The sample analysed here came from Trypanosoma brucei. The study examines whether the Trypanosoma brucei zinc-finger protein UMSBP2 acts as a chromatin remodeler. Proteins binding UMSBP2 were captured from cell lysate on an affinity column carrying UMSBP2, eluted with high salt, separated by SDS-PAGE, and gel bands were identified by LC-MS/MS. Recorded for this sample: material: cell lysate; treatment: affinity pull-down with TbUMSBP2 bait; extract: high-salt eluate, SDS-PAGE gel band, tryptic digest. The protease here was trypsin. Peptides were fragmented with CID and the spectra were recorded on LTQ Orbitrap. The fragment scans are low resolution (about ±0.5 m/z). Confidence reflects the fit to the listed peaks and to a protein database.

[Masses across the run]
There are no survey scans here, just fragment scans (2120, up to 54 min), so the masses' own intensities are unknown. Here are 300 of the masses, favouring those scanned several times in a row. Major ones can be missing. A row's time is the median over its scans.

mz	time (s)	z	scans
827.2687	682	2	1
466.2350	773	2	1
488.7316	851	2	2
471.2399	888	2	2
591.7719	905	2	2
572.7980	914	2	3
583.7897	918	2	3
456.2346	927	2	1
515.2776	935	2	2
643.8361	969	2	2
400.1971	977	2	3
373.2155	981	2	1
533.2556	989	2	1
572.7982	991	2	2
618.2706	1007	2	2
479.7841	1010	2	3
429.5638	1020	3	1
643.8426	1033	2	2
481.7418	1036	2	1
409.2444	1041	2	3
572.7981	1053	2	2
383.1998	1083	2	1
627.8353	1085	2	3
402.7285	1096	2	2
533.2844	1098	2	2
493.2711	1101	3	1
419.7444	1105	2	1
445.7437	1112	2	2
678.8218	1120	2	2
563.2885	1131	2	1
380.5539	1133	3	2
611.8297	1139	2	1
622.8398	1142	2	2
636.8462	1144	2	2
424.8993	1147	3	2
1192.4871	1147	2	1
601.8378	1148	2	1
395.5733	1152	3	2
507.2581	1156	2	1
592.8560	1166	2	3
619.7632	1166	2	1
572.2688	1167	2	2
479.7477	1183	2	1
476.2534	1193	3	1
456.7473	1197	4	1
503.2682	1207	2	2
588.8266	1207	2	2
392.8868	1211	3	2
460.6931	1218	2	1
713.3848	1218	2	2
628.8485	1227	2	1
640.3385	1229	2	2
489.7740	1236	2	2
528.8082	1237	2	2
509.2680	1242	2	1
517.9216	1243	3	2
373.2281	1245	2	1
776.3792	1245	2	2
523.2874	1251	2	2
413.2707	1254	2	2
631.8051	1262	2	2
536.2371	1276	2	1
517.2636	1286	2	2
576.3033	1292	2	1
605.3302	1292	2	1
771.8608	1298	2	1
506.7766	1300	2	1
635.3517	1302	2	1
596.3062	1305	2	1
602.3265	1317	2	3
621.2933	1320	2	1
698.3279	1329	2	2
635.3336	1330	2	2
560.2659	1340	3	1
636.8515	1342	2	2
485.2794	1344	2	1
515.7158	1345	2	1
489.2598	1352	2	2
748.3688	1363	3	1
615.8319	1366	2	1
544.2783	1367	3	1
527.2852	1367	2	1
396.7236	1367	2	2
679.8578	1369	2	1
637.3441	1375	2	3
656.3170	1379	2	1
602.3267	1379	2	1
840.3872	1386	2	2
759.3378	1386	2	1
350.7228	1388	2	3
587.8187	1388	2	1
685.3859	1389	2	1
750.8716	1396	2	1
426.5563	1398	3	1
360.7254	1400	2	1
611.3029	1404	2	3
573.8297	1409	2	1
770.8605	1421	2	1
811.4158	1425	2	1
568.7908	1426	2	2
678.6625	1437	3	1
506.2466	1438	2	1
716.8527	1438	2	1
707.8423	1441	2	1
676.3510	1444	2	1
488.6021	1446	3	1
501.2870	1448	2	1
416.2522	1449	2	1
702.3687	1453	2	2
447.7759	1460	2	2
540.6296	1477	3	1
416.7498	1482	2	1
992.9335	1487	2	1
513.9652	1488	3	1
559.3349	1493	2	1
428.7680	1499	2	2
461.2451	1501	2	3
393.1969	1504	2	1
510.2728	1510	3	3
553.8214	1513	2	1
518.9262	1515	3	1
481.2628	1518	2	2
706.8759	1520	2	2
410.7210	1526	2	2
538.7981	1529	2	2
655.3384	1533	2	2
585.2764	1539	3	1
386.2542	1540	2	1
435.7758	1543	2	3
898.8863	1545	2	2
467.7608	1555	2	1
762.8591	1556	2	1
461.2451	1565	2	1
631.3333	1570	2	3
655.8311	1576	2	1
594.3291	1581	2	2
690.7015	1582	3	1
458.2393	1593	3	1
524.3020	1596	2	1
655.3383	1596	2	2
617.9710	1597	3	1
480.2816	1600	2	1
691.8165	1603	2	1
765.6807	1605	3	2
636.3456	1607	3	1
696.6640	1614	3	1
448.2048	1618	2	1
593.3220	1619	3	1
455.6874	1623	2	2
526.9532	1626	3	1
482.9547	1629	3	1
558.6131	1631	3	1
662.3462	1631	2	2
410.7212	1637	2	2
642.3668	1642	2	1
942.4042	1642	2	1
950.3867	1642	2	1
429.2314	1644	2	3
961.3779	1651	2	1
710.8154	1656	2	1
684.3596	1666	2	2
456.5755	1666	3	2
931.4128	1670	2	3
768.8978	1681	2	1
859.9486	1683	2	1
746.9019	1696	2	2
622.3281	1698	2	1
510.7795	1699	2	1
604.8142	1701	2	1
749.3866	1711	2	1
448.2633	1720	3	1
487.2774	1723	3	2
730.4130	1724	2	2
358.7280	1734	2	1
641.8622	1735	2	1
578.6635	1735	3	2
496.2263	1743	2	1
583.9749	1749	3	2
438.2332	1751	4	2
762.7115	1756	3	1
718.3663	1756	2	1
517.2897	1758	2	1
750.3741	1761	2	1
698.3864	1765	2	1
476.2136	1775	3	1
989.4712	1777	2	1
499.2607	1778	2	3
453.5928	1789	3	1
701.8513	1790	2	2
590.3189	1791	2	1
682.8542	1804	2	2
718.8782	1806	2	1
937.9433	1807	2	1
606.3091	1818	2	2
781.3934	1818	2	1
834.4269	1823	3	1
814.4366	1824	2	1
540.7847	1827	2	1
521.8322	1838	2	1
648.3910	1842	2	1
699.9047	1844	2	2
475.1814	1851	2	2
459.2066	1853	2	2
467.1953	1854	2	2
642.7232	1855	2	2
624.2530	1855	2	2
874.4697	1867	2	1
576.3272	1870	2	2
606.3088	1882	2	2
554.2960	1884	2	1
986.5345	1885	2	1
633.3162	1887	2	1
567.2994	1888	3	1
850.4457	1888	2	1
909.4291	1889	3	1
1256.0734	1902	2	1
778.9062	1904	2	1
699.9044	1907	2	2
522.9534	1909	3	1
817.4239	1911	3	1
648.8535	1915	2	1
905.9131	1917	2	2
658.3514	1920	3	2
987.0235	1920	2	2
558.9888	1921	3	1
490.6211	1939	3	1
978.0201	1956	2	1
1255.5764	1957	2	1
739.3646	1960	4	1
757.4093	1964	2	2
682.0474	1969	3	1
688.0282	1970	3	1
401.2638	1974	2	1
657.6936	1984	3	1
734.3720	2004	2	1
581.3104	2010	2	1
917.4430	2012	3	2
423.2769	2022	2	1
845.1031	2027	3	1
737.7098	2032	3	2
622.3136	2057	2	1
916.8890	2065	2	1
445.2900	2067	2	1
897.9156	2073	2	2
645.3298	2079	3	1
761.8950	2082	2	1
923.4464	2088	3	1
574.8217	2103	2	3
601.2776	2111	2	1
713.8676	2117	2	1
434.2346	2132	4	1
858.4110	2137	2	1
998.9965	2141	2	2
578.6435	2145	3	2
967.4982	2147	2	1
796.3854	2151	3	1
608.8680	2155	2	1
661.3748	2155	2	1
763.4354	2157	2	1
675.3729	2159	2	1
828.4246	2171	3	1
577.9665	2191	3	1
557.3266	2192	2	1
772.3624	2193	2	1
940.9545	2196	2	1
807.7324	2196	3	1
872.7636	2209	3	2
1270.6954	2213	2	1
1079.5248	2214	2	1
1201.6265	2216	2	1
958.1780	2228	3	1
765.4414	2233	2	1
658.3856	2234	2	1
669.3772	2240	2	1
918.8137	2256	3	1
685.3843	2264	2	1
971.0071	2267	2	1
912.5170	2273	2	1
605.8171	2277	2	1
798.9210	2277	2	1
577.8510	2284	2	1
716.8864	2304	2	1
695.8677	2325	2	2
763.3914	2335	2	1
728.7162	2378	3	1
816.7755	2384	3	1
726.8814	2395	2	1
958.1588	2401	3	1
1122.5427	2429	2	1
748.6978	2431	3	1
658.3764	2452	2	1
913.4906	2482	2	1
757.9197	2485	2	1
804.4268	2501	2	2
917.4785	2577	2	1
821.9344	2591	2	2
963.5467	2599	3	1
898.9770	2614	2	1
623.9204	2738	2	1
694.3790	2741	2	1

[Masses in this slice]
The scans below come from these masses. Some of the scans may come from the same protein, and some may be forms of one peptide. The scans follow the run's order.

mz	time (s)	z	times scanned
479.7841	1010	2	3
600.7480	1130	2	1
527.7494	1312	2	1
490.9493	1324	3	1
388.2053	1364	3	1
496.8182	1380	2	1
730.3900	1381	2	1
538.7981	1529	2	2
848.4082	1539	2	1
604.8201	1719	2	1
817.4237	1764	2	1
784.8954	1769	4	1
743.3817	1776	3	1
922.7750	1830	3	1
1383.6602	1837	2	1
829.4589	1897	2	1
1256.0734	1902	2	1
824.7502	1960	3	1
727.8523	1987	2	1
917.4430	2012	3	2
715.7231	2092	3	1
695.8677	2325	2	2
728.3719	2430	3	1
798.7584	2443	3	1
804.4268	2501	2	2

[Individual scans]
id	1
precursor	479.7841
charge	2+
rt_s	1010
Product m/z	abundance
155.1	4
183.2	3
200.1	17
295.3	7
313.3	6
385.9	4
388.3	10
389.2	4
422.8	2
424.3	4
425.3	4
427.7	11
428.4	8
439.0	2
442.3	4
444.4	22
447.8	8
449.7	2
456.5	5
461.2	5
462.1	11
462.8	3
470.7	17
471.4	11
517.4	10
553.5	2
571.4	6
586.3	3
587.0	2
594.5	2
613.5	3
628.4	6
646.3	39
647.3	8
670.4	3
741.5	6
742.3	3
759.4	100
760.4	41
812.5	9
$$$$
Proposed peptide: AKLEEVAAK
Est. probability: 0.99
Explained peaks: 759.4: y7; 760.4: y7+i; 646.3: y6; 444.4: y8^2; 200.1: b2; 470.7: parent-H2O^2; 517.4: y5; 388.3: y4; 812.5: b8; 647.3: y6+i; 295.3: b3-H2O; 313.3: b3; 628.4: y6-H2O; 571.4: b5; 442.3: b4; 425.3: b4-NH3; 424.3: b4-H2O; 183.2: b2-NH3; 670.4: b6

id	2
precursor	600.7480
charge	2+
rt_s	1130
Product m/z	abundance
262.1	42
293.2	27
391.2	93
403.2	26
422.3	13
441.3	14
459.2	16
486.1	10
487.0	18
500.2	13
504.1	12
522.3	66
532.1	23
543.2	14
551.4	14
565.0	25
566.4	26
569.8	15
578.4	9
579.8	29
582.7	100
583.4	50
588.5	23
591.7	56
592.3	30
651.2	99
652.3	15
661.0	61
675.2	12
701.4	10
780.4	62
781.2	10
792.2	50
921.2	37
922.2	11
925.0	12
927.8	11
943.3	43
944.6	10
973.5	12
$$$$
Proposed peptide: EQYEEMESR
Est. probability: 0.99
Explained peaks: 651.2: y5; 391.2: y3; 522.3: y4; 780.4: y6; 591.7: parent-H2O^2; 792.2: b6-H2O; 943.3: y7; 262.1: y2; 403.2: b3-H2O; 532.1: b4-H2O; 652.3: y5+i; 781.2: y6+i

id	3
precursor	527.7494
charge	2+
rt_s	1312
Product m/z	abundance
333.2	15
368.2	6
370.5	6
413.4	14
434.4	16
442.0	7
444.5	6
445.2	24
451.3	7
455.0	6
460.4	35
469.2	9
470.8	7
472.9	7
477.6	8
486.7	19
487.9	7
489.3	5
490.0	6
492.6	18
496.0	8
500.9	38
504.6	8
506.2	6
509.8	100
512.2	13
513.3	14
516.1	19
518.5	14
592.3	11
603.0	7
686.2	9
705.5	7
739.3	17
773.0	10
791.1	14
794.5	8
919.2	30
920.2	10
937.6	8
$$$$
Proposed peptide: EWM[Oxidation]ASTSKV
Est. probability: 0.80
Explained peaks: 460.4: b8-H2O^2; 445.2: b3-H2O; 516.1: b4-H2O; 739.3: y7; 434.4: y4; 333.2: y3; 592.3: y6; 469.2: b8^2; 937.6: b8; 506.2: a4; 370.5: y7^2

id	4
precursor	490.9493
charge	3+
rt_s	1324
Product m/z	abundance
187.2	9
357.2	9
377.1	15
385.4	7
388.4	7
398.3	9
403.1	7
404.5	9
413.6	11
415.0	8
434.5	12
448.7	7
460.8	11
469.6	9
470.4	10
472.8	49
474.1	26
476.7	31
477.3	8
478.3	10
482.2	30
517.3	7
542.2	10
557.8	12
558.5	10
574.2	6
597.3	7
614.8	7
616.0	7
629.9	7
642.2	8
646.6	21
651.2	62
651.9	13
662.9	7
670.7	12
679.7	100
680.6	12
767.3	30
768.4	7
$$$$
Relative to scan 1, this peptide measures about 512.27 Da heavier. The peaks in common include scan 1's y4, y5 and y6.
Proposed peptide: LGADRAKLEEVAAK
Est. probability: 0.99
Explained peaks: 679.7: y13^2; 651.2: y12^2; 646.6: y6; 557.8: y10^2; 434.5: y12^3; 413.6: b8^2; 542.2: b10^2; 404.5: b8-H2O^2; 357.2: b4; 517.3: y5; 388.4: y4; 662.9: b13^2

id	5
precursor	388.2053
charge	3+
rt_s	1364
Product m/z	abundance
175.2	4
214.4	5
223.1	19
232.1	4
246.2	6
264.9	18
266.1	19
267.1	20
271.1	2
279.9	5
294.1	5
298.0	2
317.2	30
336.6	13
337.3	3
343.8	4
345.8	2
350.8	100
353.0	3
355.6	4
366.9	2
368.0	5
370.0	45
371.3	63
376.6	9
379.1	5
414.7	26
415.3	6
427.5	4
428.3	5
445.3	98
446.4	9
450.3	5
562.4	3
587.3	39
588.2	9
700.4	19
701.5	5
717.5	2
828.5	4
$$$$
Proposed peptide: EGDRFLQAAR
Est. probability: 0.95
Explained peaks: 350.8: b6-H2O^2; 445.3: y4; 587.3: b5-H2O; 317.2: y3; 414.7: b7-H2O^2; 700.4: b6-H2O; 223.1: y4^2; 588.2: b5-H2O+i; 446.4: y4+i; 246.2: y2; 279.9: y5^2; 428.3: y4-NH3; 701.5: b6-H2O+i; 175.2: y1; 828.5: b7-H2O

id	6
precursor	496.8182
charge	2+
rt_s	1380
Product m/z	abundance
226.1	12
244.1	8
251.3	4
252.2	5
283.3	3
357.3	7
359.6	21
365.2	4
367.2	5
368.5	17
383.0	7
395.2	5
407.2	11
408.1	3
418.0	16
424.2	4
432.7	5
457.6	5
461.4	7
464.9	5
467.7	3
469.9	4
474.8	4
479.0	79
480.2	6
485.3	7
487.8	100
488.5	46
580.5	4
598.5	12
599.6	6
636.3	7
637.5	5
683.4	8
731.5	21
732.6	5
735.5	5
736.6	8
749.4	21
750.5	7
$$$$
Proposed peptide: ASVHIKLPK
Est. probability: 0.99
Explained peaks: 487.8: parent-H2O^2; 749.4: b7; 731.5: b7-H2O; 368.5: y6^2; 418.0: y7^2; 226.1: y2-H2O; 598.5: y5; 244.1: y2; 750.5: b7+i; 636.3: b6; 357.3: y3; 485.3: y4; 732.6: b7-H2O+i; 395.2: b4; 735.5: y6; 367.2: a4

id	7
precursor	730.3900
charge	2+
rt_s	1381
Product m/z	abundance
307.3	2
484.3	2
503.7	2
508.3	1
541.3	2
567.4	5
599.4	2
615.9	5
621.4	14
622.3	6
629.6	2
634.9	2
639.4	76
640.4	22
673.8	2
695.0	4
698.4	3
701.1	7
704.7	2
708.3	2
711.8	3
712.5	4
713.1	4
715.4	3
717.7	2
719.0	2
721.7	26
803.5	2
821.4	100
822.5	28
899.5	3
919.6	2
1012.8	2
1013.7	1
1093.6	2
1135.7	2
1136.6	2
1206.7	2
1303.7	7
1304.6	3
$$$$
Proposed peptide: RPAAGADPYLVSSR
Est. probability: 0.99
Explained peaks: 821.4: y7; 639.4: b7; 822.5: y7+i; 721.7: parent-H2O^2; 640.4: b7+i; 621.4: b7-H2O; 1303.7: y13; 899.5: b9; 1304.6: y13+i; 1135.7: y11; 307.3: b3-H2O; 1093.6: b11-H2O; 1136.6: y11+i

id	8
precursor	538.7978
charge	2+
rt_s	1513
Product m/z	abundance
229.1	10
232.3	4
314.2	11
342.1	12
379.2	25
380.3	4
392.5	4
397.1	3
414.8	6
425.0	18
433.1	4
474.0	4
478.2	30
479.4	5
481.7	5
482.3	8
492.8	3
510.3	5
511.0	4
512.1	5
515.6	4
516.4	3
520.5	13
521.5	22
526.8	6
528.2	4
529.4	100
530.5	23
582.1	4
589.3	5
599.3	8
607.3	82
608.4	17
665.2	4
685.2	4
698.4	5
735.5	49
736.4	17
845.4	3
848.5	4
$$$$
Proposed peptide: GGNLKEVFGR
Est. probability: 0.99
Explained peaks: 529.4: parent-H2O^2; 607.3: y5; 735.5: y6; 478.2: y4; 379.2: y3; 425.0: y7^2; 608.4: y5+i; 736.4: y6+i; 342.1: b4; 314.2: a4; 229.1: b3; 599.3: b6; 479.4: y4+i; 510.3: y9^2; 589.3: y5-H2O; 698.4: b7; 848.5: y7; 380.3: y3+i; 232.3: y2; 845.4: b8

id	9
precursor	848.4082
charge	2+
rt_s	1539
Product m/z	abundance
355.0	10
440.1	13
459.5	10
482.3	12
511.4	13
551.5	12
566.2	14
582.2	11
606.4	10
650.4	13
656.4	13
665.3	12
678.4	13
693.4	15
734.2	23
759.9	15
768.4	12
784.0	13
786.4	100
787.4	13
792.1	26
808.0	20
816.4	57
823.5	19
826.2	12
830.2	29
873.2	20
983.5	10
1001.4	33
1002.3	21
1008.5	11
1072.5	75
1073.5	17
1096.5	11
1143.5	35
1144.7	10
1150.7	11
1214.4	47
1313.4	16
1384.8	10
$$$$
Proposed peptide: IPTAVAAAQSGYM[Oxidation]EDR
Est. probability: 0.99
Explained peaks: 786.4: y6; 1072.5: y9; 1214.4: y11; 1143.5: y10; 1001.4: y8; 792.1: y15^2; 1002.3: y8+i; 873.2: y7; 823.5: b9; 1073.5: y9+i; 1313.4: y12; 566.2: y4; 787.4: y6+i; 482.3: b5; 1144.7: y10+i; 606.4: b7-H2O; 1384.8: y13

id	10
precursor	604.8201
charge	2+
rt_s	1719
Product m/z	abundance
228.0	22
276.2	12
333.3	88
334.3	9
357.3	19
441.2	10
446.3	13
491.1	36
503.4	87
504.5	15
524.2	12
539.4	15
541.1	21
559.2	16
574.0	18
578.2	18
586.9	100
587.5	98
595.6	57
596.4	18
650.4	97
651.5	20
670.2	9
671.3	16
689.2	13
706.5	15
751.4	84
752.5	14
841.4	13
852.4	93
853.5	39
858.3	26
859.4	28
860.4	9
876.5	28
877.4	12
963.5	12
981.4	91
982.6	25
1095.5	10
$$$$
Proposed peptide: LNETTFGIGTR
Est. probability: 0.99
Explained peaks: 650.4: y6; 852.4: y8; 981.4: y9; 333.3: y3; 503.4: y5; 751.4: y7; 595.6: parent-H2O^2; 853.5: y8+i; 491.1: y9^2; 859.4: b8-NH3; 876.5: b8; 858.3: b8-H2O; 982.6: y9+i; 228.0: b2; 651.5: y6+i; 357.3: b3; 559.2: b5; 706.5: b6; 539.4: y10-H2O^2; 504.5: y5+i; 752.5: y7+i; 446.3: y4; 689.2: b6-NH3; 276.2: y2; 963.5: y9-H2O; 877.4: b8+i; 1095.5: y10; 441.2: b4-NH3; 860.4: b8-NH3+i

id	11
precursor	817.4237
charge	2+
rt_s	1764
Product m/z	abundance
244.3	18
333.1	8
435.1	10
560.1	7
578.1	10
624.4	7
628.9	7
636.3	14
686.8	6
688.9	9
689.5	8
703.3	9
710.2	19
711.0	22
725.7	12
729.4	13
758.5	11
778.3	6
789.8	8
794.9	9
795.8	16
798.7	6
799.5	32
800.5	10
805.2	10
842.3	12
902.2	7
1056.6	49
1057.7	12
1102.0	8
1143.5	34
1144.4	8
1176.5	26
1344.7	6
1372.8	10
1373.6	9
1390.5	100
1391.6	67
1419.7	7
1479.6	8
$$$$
Proposed peptide: TIYISPDDLEKDPK
Est. probability: 0.90
Explained peaks: 1390.5: b12; 1391.6: b12+i; 1056.6: y9; 1143.5: y10; 710.2: y12^2; 244.3: y2; 729.4: y6; 1057.7: y9+i; 1372.8: b12-H2O; 578.1: b5; 1144.4: y10+i; 1419.7: y12; 560.1: b5-H2O; 628.9: y11^2; 686.8: b12-H2O^2

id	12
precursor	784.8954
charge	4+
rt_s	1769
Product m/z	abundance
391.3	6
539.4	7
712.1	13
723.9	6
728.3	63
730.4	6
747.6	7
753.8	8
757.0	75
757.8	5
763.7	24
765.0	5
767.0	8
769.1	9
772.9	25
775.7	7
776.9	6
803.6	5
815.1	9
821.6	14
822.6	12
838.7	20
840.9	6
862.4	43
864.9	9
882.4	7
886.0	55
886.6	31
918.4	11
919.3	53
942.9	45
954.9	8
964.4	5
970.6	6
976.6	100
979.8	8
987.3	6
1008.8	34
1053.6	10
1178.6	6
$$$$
Proposed peptide: IPTAVAAAQSGYM[Oxidation]EDRRPAAGADPYLVSSR
Est. probability: 0.70
Explained peaks: 976.6: y28^3; 886.0: y25^3; 942.9: y27^3; 862.4: y24^3; 1008.8: y29^3; 772.9: b23^3; 838.7: y23^3; 821.6: y7; 918.4: y8-H2O; 815.1: y22^3; 539.4: y15^3; 730.4: y14^2; 803.6: y7-H2O

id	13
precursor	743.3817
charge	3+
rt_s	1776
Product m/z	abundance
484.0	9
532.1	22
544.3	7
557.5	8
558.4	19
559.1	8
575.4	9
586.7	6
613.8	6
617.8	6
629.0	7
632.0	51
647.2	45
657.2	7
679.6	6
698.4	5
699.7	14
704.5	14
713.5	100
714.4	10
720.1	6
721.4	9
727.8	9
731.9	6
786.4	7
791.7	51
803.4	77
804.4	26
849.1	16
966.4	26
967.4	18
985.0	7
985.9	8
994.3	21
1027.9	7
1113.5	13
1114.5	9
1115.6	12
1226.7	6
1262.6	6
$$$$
Proposed peptide: LKETSSKDIIFYGVDNNER
Est. probability: 0.99
Explained peaks: 713.5: b12^2; 803.4: y7; 632.0: b11^2; 791.7: b14^2 or y13^2; 647.2: y5; 804.4: y7+i; 966.4: y8; 532.1: y4; 994.3: y17^2; 558.4: b10^2; 967.4: y8+i; 849.1: b15^2; 704.5: b12-H2O^2; 1113.5: y9; 1115.6: b10; 484.0: y8^2; 1114.5: y9+i; 727.8: y12^2; 557.5: y9^2 or y14^3; 559.1: b5; 985.0: y17-H2O^2; 1027.9: b18^2; 613.8: y10^2; 1262.6: b11

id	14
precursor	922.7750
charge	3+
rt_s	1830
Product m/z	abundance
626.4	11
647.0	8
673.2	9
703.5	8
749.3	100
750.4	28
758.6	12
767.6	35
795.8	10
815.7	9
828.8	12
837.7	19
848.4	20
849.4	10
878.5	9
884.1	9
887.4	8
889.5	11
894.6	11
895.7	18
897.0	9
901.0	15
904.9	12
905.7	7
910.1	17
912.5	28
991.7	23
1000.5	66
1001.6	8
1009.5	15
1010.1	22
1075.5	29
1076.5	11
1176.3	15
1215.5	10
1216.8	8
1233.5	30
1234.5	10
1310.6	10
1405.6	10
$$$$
Proposed peptide: VREQLSTM[Oxidation]TDDLQGTYYPLSGM[Oxidation]TK
Est. probability: 0.90
Explained peaks: 749.3: y7; 1000.5: b17-H2O^2; 767.6: b13^2; 1233.5: y11; 1075.5: y9; 912.5: y8; 750.4: y7+i; 1009.5: b17^2; 1076.5: y9+i; 894.6: y16-H2O^2 or y8-H2O; 626.4: b5; 1234.5: y11+i; 795.8: b14^2 or y14^2; 1215.5: y11-H2O; 1310.6: b23^2; 1405.6: b12; 703.5: b12^2; 647.0: b11^2

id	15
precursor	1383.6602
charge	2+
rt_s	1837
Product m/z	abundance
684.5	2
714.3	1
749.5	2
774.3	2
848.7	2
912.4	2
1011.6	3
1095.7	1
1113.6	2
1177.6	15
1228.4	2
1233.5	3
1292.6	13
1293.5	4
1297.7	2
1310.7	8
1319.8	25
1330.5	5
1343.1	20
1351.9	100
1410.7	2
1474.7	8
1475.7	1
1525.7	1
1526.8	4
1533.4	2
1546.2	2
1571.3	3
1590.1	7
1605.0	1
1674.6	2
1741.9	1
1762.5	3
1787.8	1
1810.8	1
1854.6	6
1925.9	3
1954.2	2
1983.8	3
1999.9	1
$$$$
The same neutral mass as scan 14, at another charge and at about the same time. Recurring here: that scan's b23^2, y8 and y11.
Proposed peptide: VREQLSTM[Oxidation]TDDLQGTYYPLSGM[Oxidation]TK
Est. probability: 0.90
Explained peaks: 1177.6: b10; 1292.6: b11; 1310.7: b23^2; 1474.7: y13; 1854.6: b16; 1293.5: b11+i; 1233.5: y11; 912.4: y8; 1999.9: b17-H2O; 1787.8: y16-H2O; 1475.7: y13+i

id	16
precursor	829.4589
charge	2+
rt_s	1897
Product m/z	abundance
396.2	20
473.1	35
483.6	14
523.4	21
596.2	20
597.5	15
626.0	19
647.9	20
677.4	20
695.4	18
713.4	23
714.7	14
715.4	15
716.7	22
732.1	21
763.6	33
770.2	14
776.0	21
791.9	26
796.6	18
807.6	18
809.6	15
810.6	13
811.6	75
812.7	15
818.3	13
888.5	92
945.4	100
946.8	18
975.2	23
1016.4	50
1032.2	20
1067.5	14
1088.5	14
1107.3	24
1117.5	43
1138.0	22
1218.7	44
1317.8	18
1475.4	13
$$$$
Proposed peptide: IGAVVTTAGGVEEDVIK
Est. probability: 0.90
Explained peaks: 945.4: y9; 888.5: y8; 1016.4: y10; 1218.7: y12; 1117.5: y11; 473.1: y9^2; 713.4: b8; 732.1: y6; 523.4: b6-H2O; 1317.8: y13; 695.4: b8-H2O; 715.4: y6-NH3; 770.2: b9

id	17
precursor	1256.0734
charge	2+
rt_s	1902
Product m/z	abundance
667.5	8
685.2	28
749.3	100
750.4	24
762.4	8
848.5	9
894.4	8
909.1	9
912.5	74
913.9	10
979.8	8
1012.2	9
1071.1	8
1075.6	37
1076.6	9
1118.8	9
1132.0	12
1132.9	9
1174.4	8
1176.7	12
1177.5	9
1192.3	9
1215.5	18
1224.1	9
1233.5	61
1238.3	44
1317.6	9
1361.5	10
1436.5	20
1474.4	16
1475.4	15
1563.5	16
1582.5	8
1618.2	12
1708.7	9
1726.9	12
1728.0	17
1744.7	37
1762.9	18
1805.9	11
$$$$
Relative to scan 14, the neutral mass is about 255.17 Da lighter. Recurring here: that scan's y7, y8, y9 and y11.
Proposed peptide: EQLSTM[Oxidation]TDDLQGTYYPLSGM[Oxidation]TK
Est. probability: 0.90
Explained peaks: 749.3: y7; 912.5: y8; 1233.5: y11; 1075.6: y9; 1744.7: b15-H2O; 750.4: y7+i; 1436.5: b13; 1762.9: b15; 1215.5: y11-H2O; 1176.7: y10; 1805.9: y16; 1361.5: y12; 1317.6: b12-H2O; 1076.6: y9+i; 1071.1: y19^2; 1582.5: b14-NH3

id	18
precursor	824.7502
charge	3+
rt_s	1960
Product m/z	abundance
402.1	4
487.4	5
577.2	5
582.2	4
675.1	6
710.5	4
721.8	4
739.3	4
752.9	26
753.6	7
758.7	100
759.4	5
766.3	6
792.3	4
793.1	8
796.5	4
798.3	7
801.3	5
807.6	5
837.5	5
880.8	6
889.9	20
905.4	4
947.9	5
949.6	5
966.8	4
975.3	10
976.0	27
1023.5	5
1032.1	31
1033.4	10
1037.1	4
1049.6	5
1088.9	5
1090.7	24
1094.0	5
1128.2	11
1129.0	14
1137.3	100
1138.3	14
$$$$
Proposed peptide: AKPILGDWNGSGLHTNFSTEATR
Est. probability: 0.99
Explained peaks: 758.7: y21^3; 1137.3: y21^2; 1032.1: y19^2; 889.9: y16^2; 1128.2: y21-H2O^2; 975.3: y18^2; 577.2: y5; 796.5: y15^2; 739.3: y14^2

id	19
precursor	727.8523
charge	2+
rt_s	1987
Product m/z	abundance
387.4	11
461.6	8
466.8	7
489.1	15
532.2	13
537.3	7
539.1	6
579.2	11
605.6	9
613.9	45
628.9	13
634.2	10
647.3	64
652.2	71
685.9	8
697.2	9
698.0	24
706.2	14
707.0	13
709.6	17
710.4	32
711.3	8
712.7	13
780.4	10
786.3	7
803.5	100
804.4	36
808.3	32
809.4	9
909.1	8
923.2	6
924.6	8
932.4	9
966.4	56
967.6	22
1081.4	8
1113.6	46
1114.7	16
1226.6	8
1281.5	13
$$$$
Relative to scan 13, this peptide measures about 773.43 Da lighter. Shared peaks include scan 13's y4, y5, y7, y8, y9 and y10^2. Moved by the same mass: that scan's b11 to 489.1 (b4 here).
Proposed peptide: DIIFYGVDNNER
Est. probability: 0.99
Explained peaks: 803.5: y7; 652.2: b5; 647.3: y5; 966.4: y8; 1113.6: y9; 613.9: y10^2; 804.4: y7+i; 808.3: b7; 1114.7: y9+i; 489.1: b4; 532.2: y4; 634.2: b5-H2O; 780.4: a7; 809.4: b7+i; 1226.6: y10; 786.3: y7-NH3; 923.2: b8

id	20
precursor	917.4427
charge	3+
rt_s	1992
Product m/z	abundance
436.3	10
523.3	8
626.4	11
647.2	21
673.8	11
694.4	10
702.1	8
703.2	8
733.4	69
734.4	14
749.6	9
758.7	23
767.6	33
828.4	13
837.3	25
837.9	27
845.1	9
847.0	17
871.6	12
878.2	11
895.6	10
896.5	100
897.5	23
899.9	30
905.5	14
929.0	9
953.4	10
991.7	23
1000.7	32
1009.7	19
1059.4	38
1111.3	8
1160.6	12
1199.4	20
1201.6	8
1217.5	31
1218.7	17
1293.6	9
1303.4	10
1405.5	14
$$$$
Against scan 14, the neutral mass is about 16.00 Da lighter. Shared peaks include scan 14's b5, b13^2 and b17^2. Moved by the same mass: scan 14's y7 to 733.4, y8 to 896.5, y9 to 1059.4, y11 to 1217.5.
Proposed peptide: VREQLSTM[Oxidation]TDDLQGTYYPLSGMTK
Est. probability: 0.99
Explained peaks: 896.5: y8; 733.4: y7; 1059.4: y9; 767.6: b13^2; 1000.7: b17-H2O^2; 1217.5: y11; 897.5: y8+i; 1009.7: b17^2; 1218.7: y11+i; 734.4: y7+i; 1160.6: y10; 626.4: b5; 673.8: y12^2; 895.6: y16^2; 694.4: b12-H2O^2; 436.3: y4; 845.1: y15^2; 1293.6: b23-H2O^2; 523.3: y5

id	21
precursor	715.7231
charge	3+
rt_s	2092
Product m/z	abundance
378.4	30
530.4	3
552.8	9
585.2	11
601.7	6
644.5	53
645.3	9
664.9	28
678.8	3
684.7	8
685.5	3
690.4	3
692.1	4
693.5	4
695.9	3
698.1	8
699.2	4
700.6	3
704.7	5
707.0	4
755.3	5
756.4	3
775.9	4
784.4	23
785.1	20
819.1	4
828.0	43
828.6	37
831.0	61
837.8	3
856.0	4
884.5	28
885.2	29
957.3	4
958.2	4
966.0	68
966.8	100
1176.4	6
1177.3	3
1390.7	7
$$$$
Against scan 11, the neutral mass is about 511.31 Da heavier. Shared peaks include that scan's b12. Shifted by that mass, divided by the ion's charge: that scan's y11^2 to 884.5 (y15^2 here), y12^2 to 966.0 (y16^2 here).
Proposed peptide: TIYISPDDLEKDPKELLR
Est. probability: 0.90
Explained peaks: 966.0: y16^2; 644.5: y16^3; 828.0: y14^2; 378.4: b3 or y6^2; 884.5: y15^2; 784.4: y13^2; 1390.7: b12; 819.1: y14-H2O^2; 695.9: b12^2; 530.4: y4; 678.8: y11^2

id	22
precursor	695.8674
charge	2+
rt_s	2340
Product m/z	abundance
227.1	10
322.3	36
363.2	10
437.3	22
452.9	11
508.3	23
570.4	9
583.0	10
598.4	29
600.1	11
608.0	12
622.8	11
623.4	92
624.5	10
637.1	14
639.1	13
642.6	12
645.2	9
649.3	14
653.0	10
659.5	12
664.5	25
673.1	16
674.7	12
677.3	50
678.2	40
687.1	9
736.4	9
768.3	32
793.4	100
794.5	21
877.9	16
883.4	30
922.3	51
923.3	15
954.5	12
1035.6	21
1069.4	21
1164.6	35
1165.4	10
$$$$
Proposed peptide: ILELEGLDADFR
Est. probability: 0.99
Explained peaks: 793.4: y7; 623.4: y5; 922.3: y8; 322.3: y2; 1164.6: y10; 768.3: b7; 883.4: b8; 598.4: b5; 508.3: y4; 437.3: y3; 794.5: y7+i; 1035.6: y9; 1069.4: b10; 923.3: y8+i; 954.5: b9; 583.0: y10^2; 227.1: b2; 624.5: y5+i; 736.4: y6; 570.4: a5; 687.1: parent-H2O^2

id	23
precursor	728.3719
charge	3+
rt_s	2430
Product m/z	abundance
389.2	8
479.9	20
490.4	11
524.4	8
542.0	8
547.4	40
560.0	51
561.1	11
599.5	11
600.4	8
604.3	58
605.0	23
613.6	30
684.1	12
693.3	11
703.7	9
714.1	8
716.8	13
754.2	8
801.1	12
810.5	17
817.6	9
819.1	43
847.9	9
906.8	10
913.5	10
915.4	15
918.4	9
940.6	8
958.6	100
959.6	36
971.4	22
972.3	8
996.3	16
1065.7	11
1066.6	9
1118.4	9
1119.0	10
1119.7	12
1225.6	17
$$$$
Proposed peptide: DDRLGFLTFC[Carbamidomethyl]PSNLGTTIR
Est. probability: 0.90
Explained peaks: 958.6: y9; 604.3: b10-H2O^2; 560.0: y10^2; 819.1: b14^2; 547.4: y5; 959.6: y9+i; 613.6: b10^2; 479.9: y9^2; 1225.6: b10; 996.3: b18-H2O^2; 684.1: y12^2; 490.4: y4; 1065.7: b9; 817.6: b7; 918.4: b8; 1066.6: b9+i; 389.2: y3; 940.6: y9-H2O; 524.4: b9-H2O^2

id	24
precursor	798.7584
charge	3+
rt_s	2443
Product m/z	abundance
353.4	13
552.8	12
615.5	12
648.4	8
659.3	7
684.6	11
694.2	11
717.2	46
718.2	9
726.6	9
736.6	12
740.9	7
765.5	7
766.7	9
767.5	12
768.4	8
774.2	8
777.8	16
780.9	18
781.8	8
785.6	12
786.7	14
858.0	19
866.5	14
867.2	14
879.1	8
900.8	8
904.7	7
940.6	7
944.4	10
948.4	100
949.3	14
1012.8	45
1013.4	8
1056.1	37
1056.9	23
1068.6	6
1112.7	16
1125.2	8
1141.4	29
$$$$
Proposed peptide: LGLSEYEAVKEM[Oxidation]QDGILELIK
Est. probability: 0.99
Explained peaks: 948.4: y16^2; 717.2: y12^2; 1012.8: y17^2; 1056.1: y18^2; 1141.4: y20^2; 1112.7: y19^2; 866.5: y15^2; 767.5: y7-H2O; 615.5: y5; 785.6: y7; 944.4: b9-H2O; 766.7: y13^2; 900.8: y8

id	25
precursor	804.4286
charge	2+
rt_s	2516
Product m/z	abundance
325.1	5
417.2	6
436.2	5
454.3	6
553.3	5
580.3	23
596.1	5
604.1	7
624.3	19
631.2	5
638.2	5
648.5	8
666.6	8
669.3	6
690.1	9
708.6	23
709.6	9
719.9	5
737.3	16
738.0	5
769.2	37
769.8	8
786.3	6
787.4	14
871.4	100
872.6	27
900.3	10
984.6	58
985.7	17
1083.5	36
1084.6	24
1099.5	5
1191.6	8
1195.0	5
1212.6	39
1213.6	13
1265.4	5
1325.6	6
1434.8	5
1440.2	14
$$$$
Proposed peptide: APGGLEVIYQYIER
Est. probability: 0.99
Explained peaks: 871.4: y6; 984.6: y7; 1212.6: y9; 769.2: y13^2; 1083.5: y8; 872.6: y6+i; 1084.6: y8+i; 580.3: y4; 708.6: y5; 624.3: b7; 985.7: y7+i; 737.3: b8; 1213.6: y9+i; 900.3: b9; 709.6: y5+i; 1191.6: b11; 1325.6: y10; 417.2: y3

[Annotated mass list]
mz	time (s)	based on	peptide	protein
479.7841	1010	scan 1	AKLEEVAAK	Arginine kinase (Q38EU9)
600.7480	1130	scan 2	EQYEEMESR	Arginine kinase (Q38EU9)
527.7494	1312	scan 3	EWM[Oxidation]ASTSKV (uncertain)	Tb07.27E10.120, if the peptide is right
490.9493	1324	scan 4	LGADRAKLEEVAAK	Arginine kinase (Q38EU9)
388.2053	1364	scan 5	EGDRFLQAAR	Arginine kinase (Q38EU9)
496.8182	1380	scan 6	ASVHIKLPK	Arginine kinase (Q38EU9)
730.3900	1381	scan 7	RPAAGADPYLVSSR	Tb07.27E10.120
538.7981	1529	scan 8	GGNLKEVFGR	Arginine kinase (Q38EU9)
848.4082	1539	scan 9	IPTAVAAAQSGYM[Oxidation]EDR	Tb07.27E10.120
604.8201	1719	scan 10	LNETTFGIGTR	Tb07.27E10.120
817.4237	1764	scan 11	TIYISPDDLEKDPK	Tb07.27E10.120
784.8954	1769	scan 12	IPTAVAAAQSGYM[Oxidation]EDRRPAAGADPYLVSSR (uncertain)	Tb07.27E10.120, if the peptide is right
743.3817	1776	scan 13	LKETSSKDIIFYGVDNNER	Tb07.27E10.120
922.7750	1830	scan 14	VREQLSTM[Oxidation]TDDLQGTYYPLSGM[Oxidation]TK	Arginine kinase (Q38EU9)
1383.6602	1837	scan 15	VREQLSTM[Oxidation]TDDLQGTYYPLSGM[Oxidation]TK	Arginine kinase (Q38EU9)
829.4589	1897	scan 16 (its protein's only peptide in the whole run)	IGAVVTTAGGVEEDVIK	DHSp (rests on one peptide)
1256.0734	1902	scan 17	EQLSTM[Oxidation]TDDLQGTYYPLSGM[Oxidation]TK	Arginine kinase (Q38EU9)
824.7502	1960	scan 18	AKPILGDWNGSGLHTNFSTEATR	Tb07.27E10.120
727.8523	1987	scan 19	DIIFYGVDNNER	Tb07.27E10.120
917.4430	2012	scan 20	VREQLSTM[Oxidation]TDDLQGTYYPLSGMTK	Arginine kinase (Q38EU9)
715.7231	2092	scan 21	TIYISPDDLEKDPKELLR	Tb07.27E10.120
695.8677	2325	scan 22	ILELEGLDADFR	Tb07.27E10.120
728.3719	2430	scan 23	DDRLGFLTFC[Carbamidomethyl]PSNLGTTIR	Arginine kinase (Q38EU9)
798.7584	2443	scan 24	LGLSEYEAVKEM[Oxidation]QDGILELIK	Arginine kinase (Q38EU9)
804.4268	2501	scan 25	APGGLEVIYQYIER	Tb07.27E10.120

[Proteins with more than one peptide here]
- Scans 1, 2, 4, 5, 6, 8, 14, 15, 17, 20, 23 and 24: 10 peptides of Arginine kinase (Tb09.160.4590, Q38EU9). These scans cover residues 143-175, 190-199, 236-245, 262-303 and 331-351 of its 356 residues.
- Scans 7, 9, 10, 11, 13, 18, 19, 21, 22 and 25: 10 peptides of glutamine synthetase (Tb07.27E10.120, Q57ZJ2). These scans cover residues 73-90, 268-335, 345-355 and 361-390 of its 421 residues. Scans 3 and 12 may belong here too.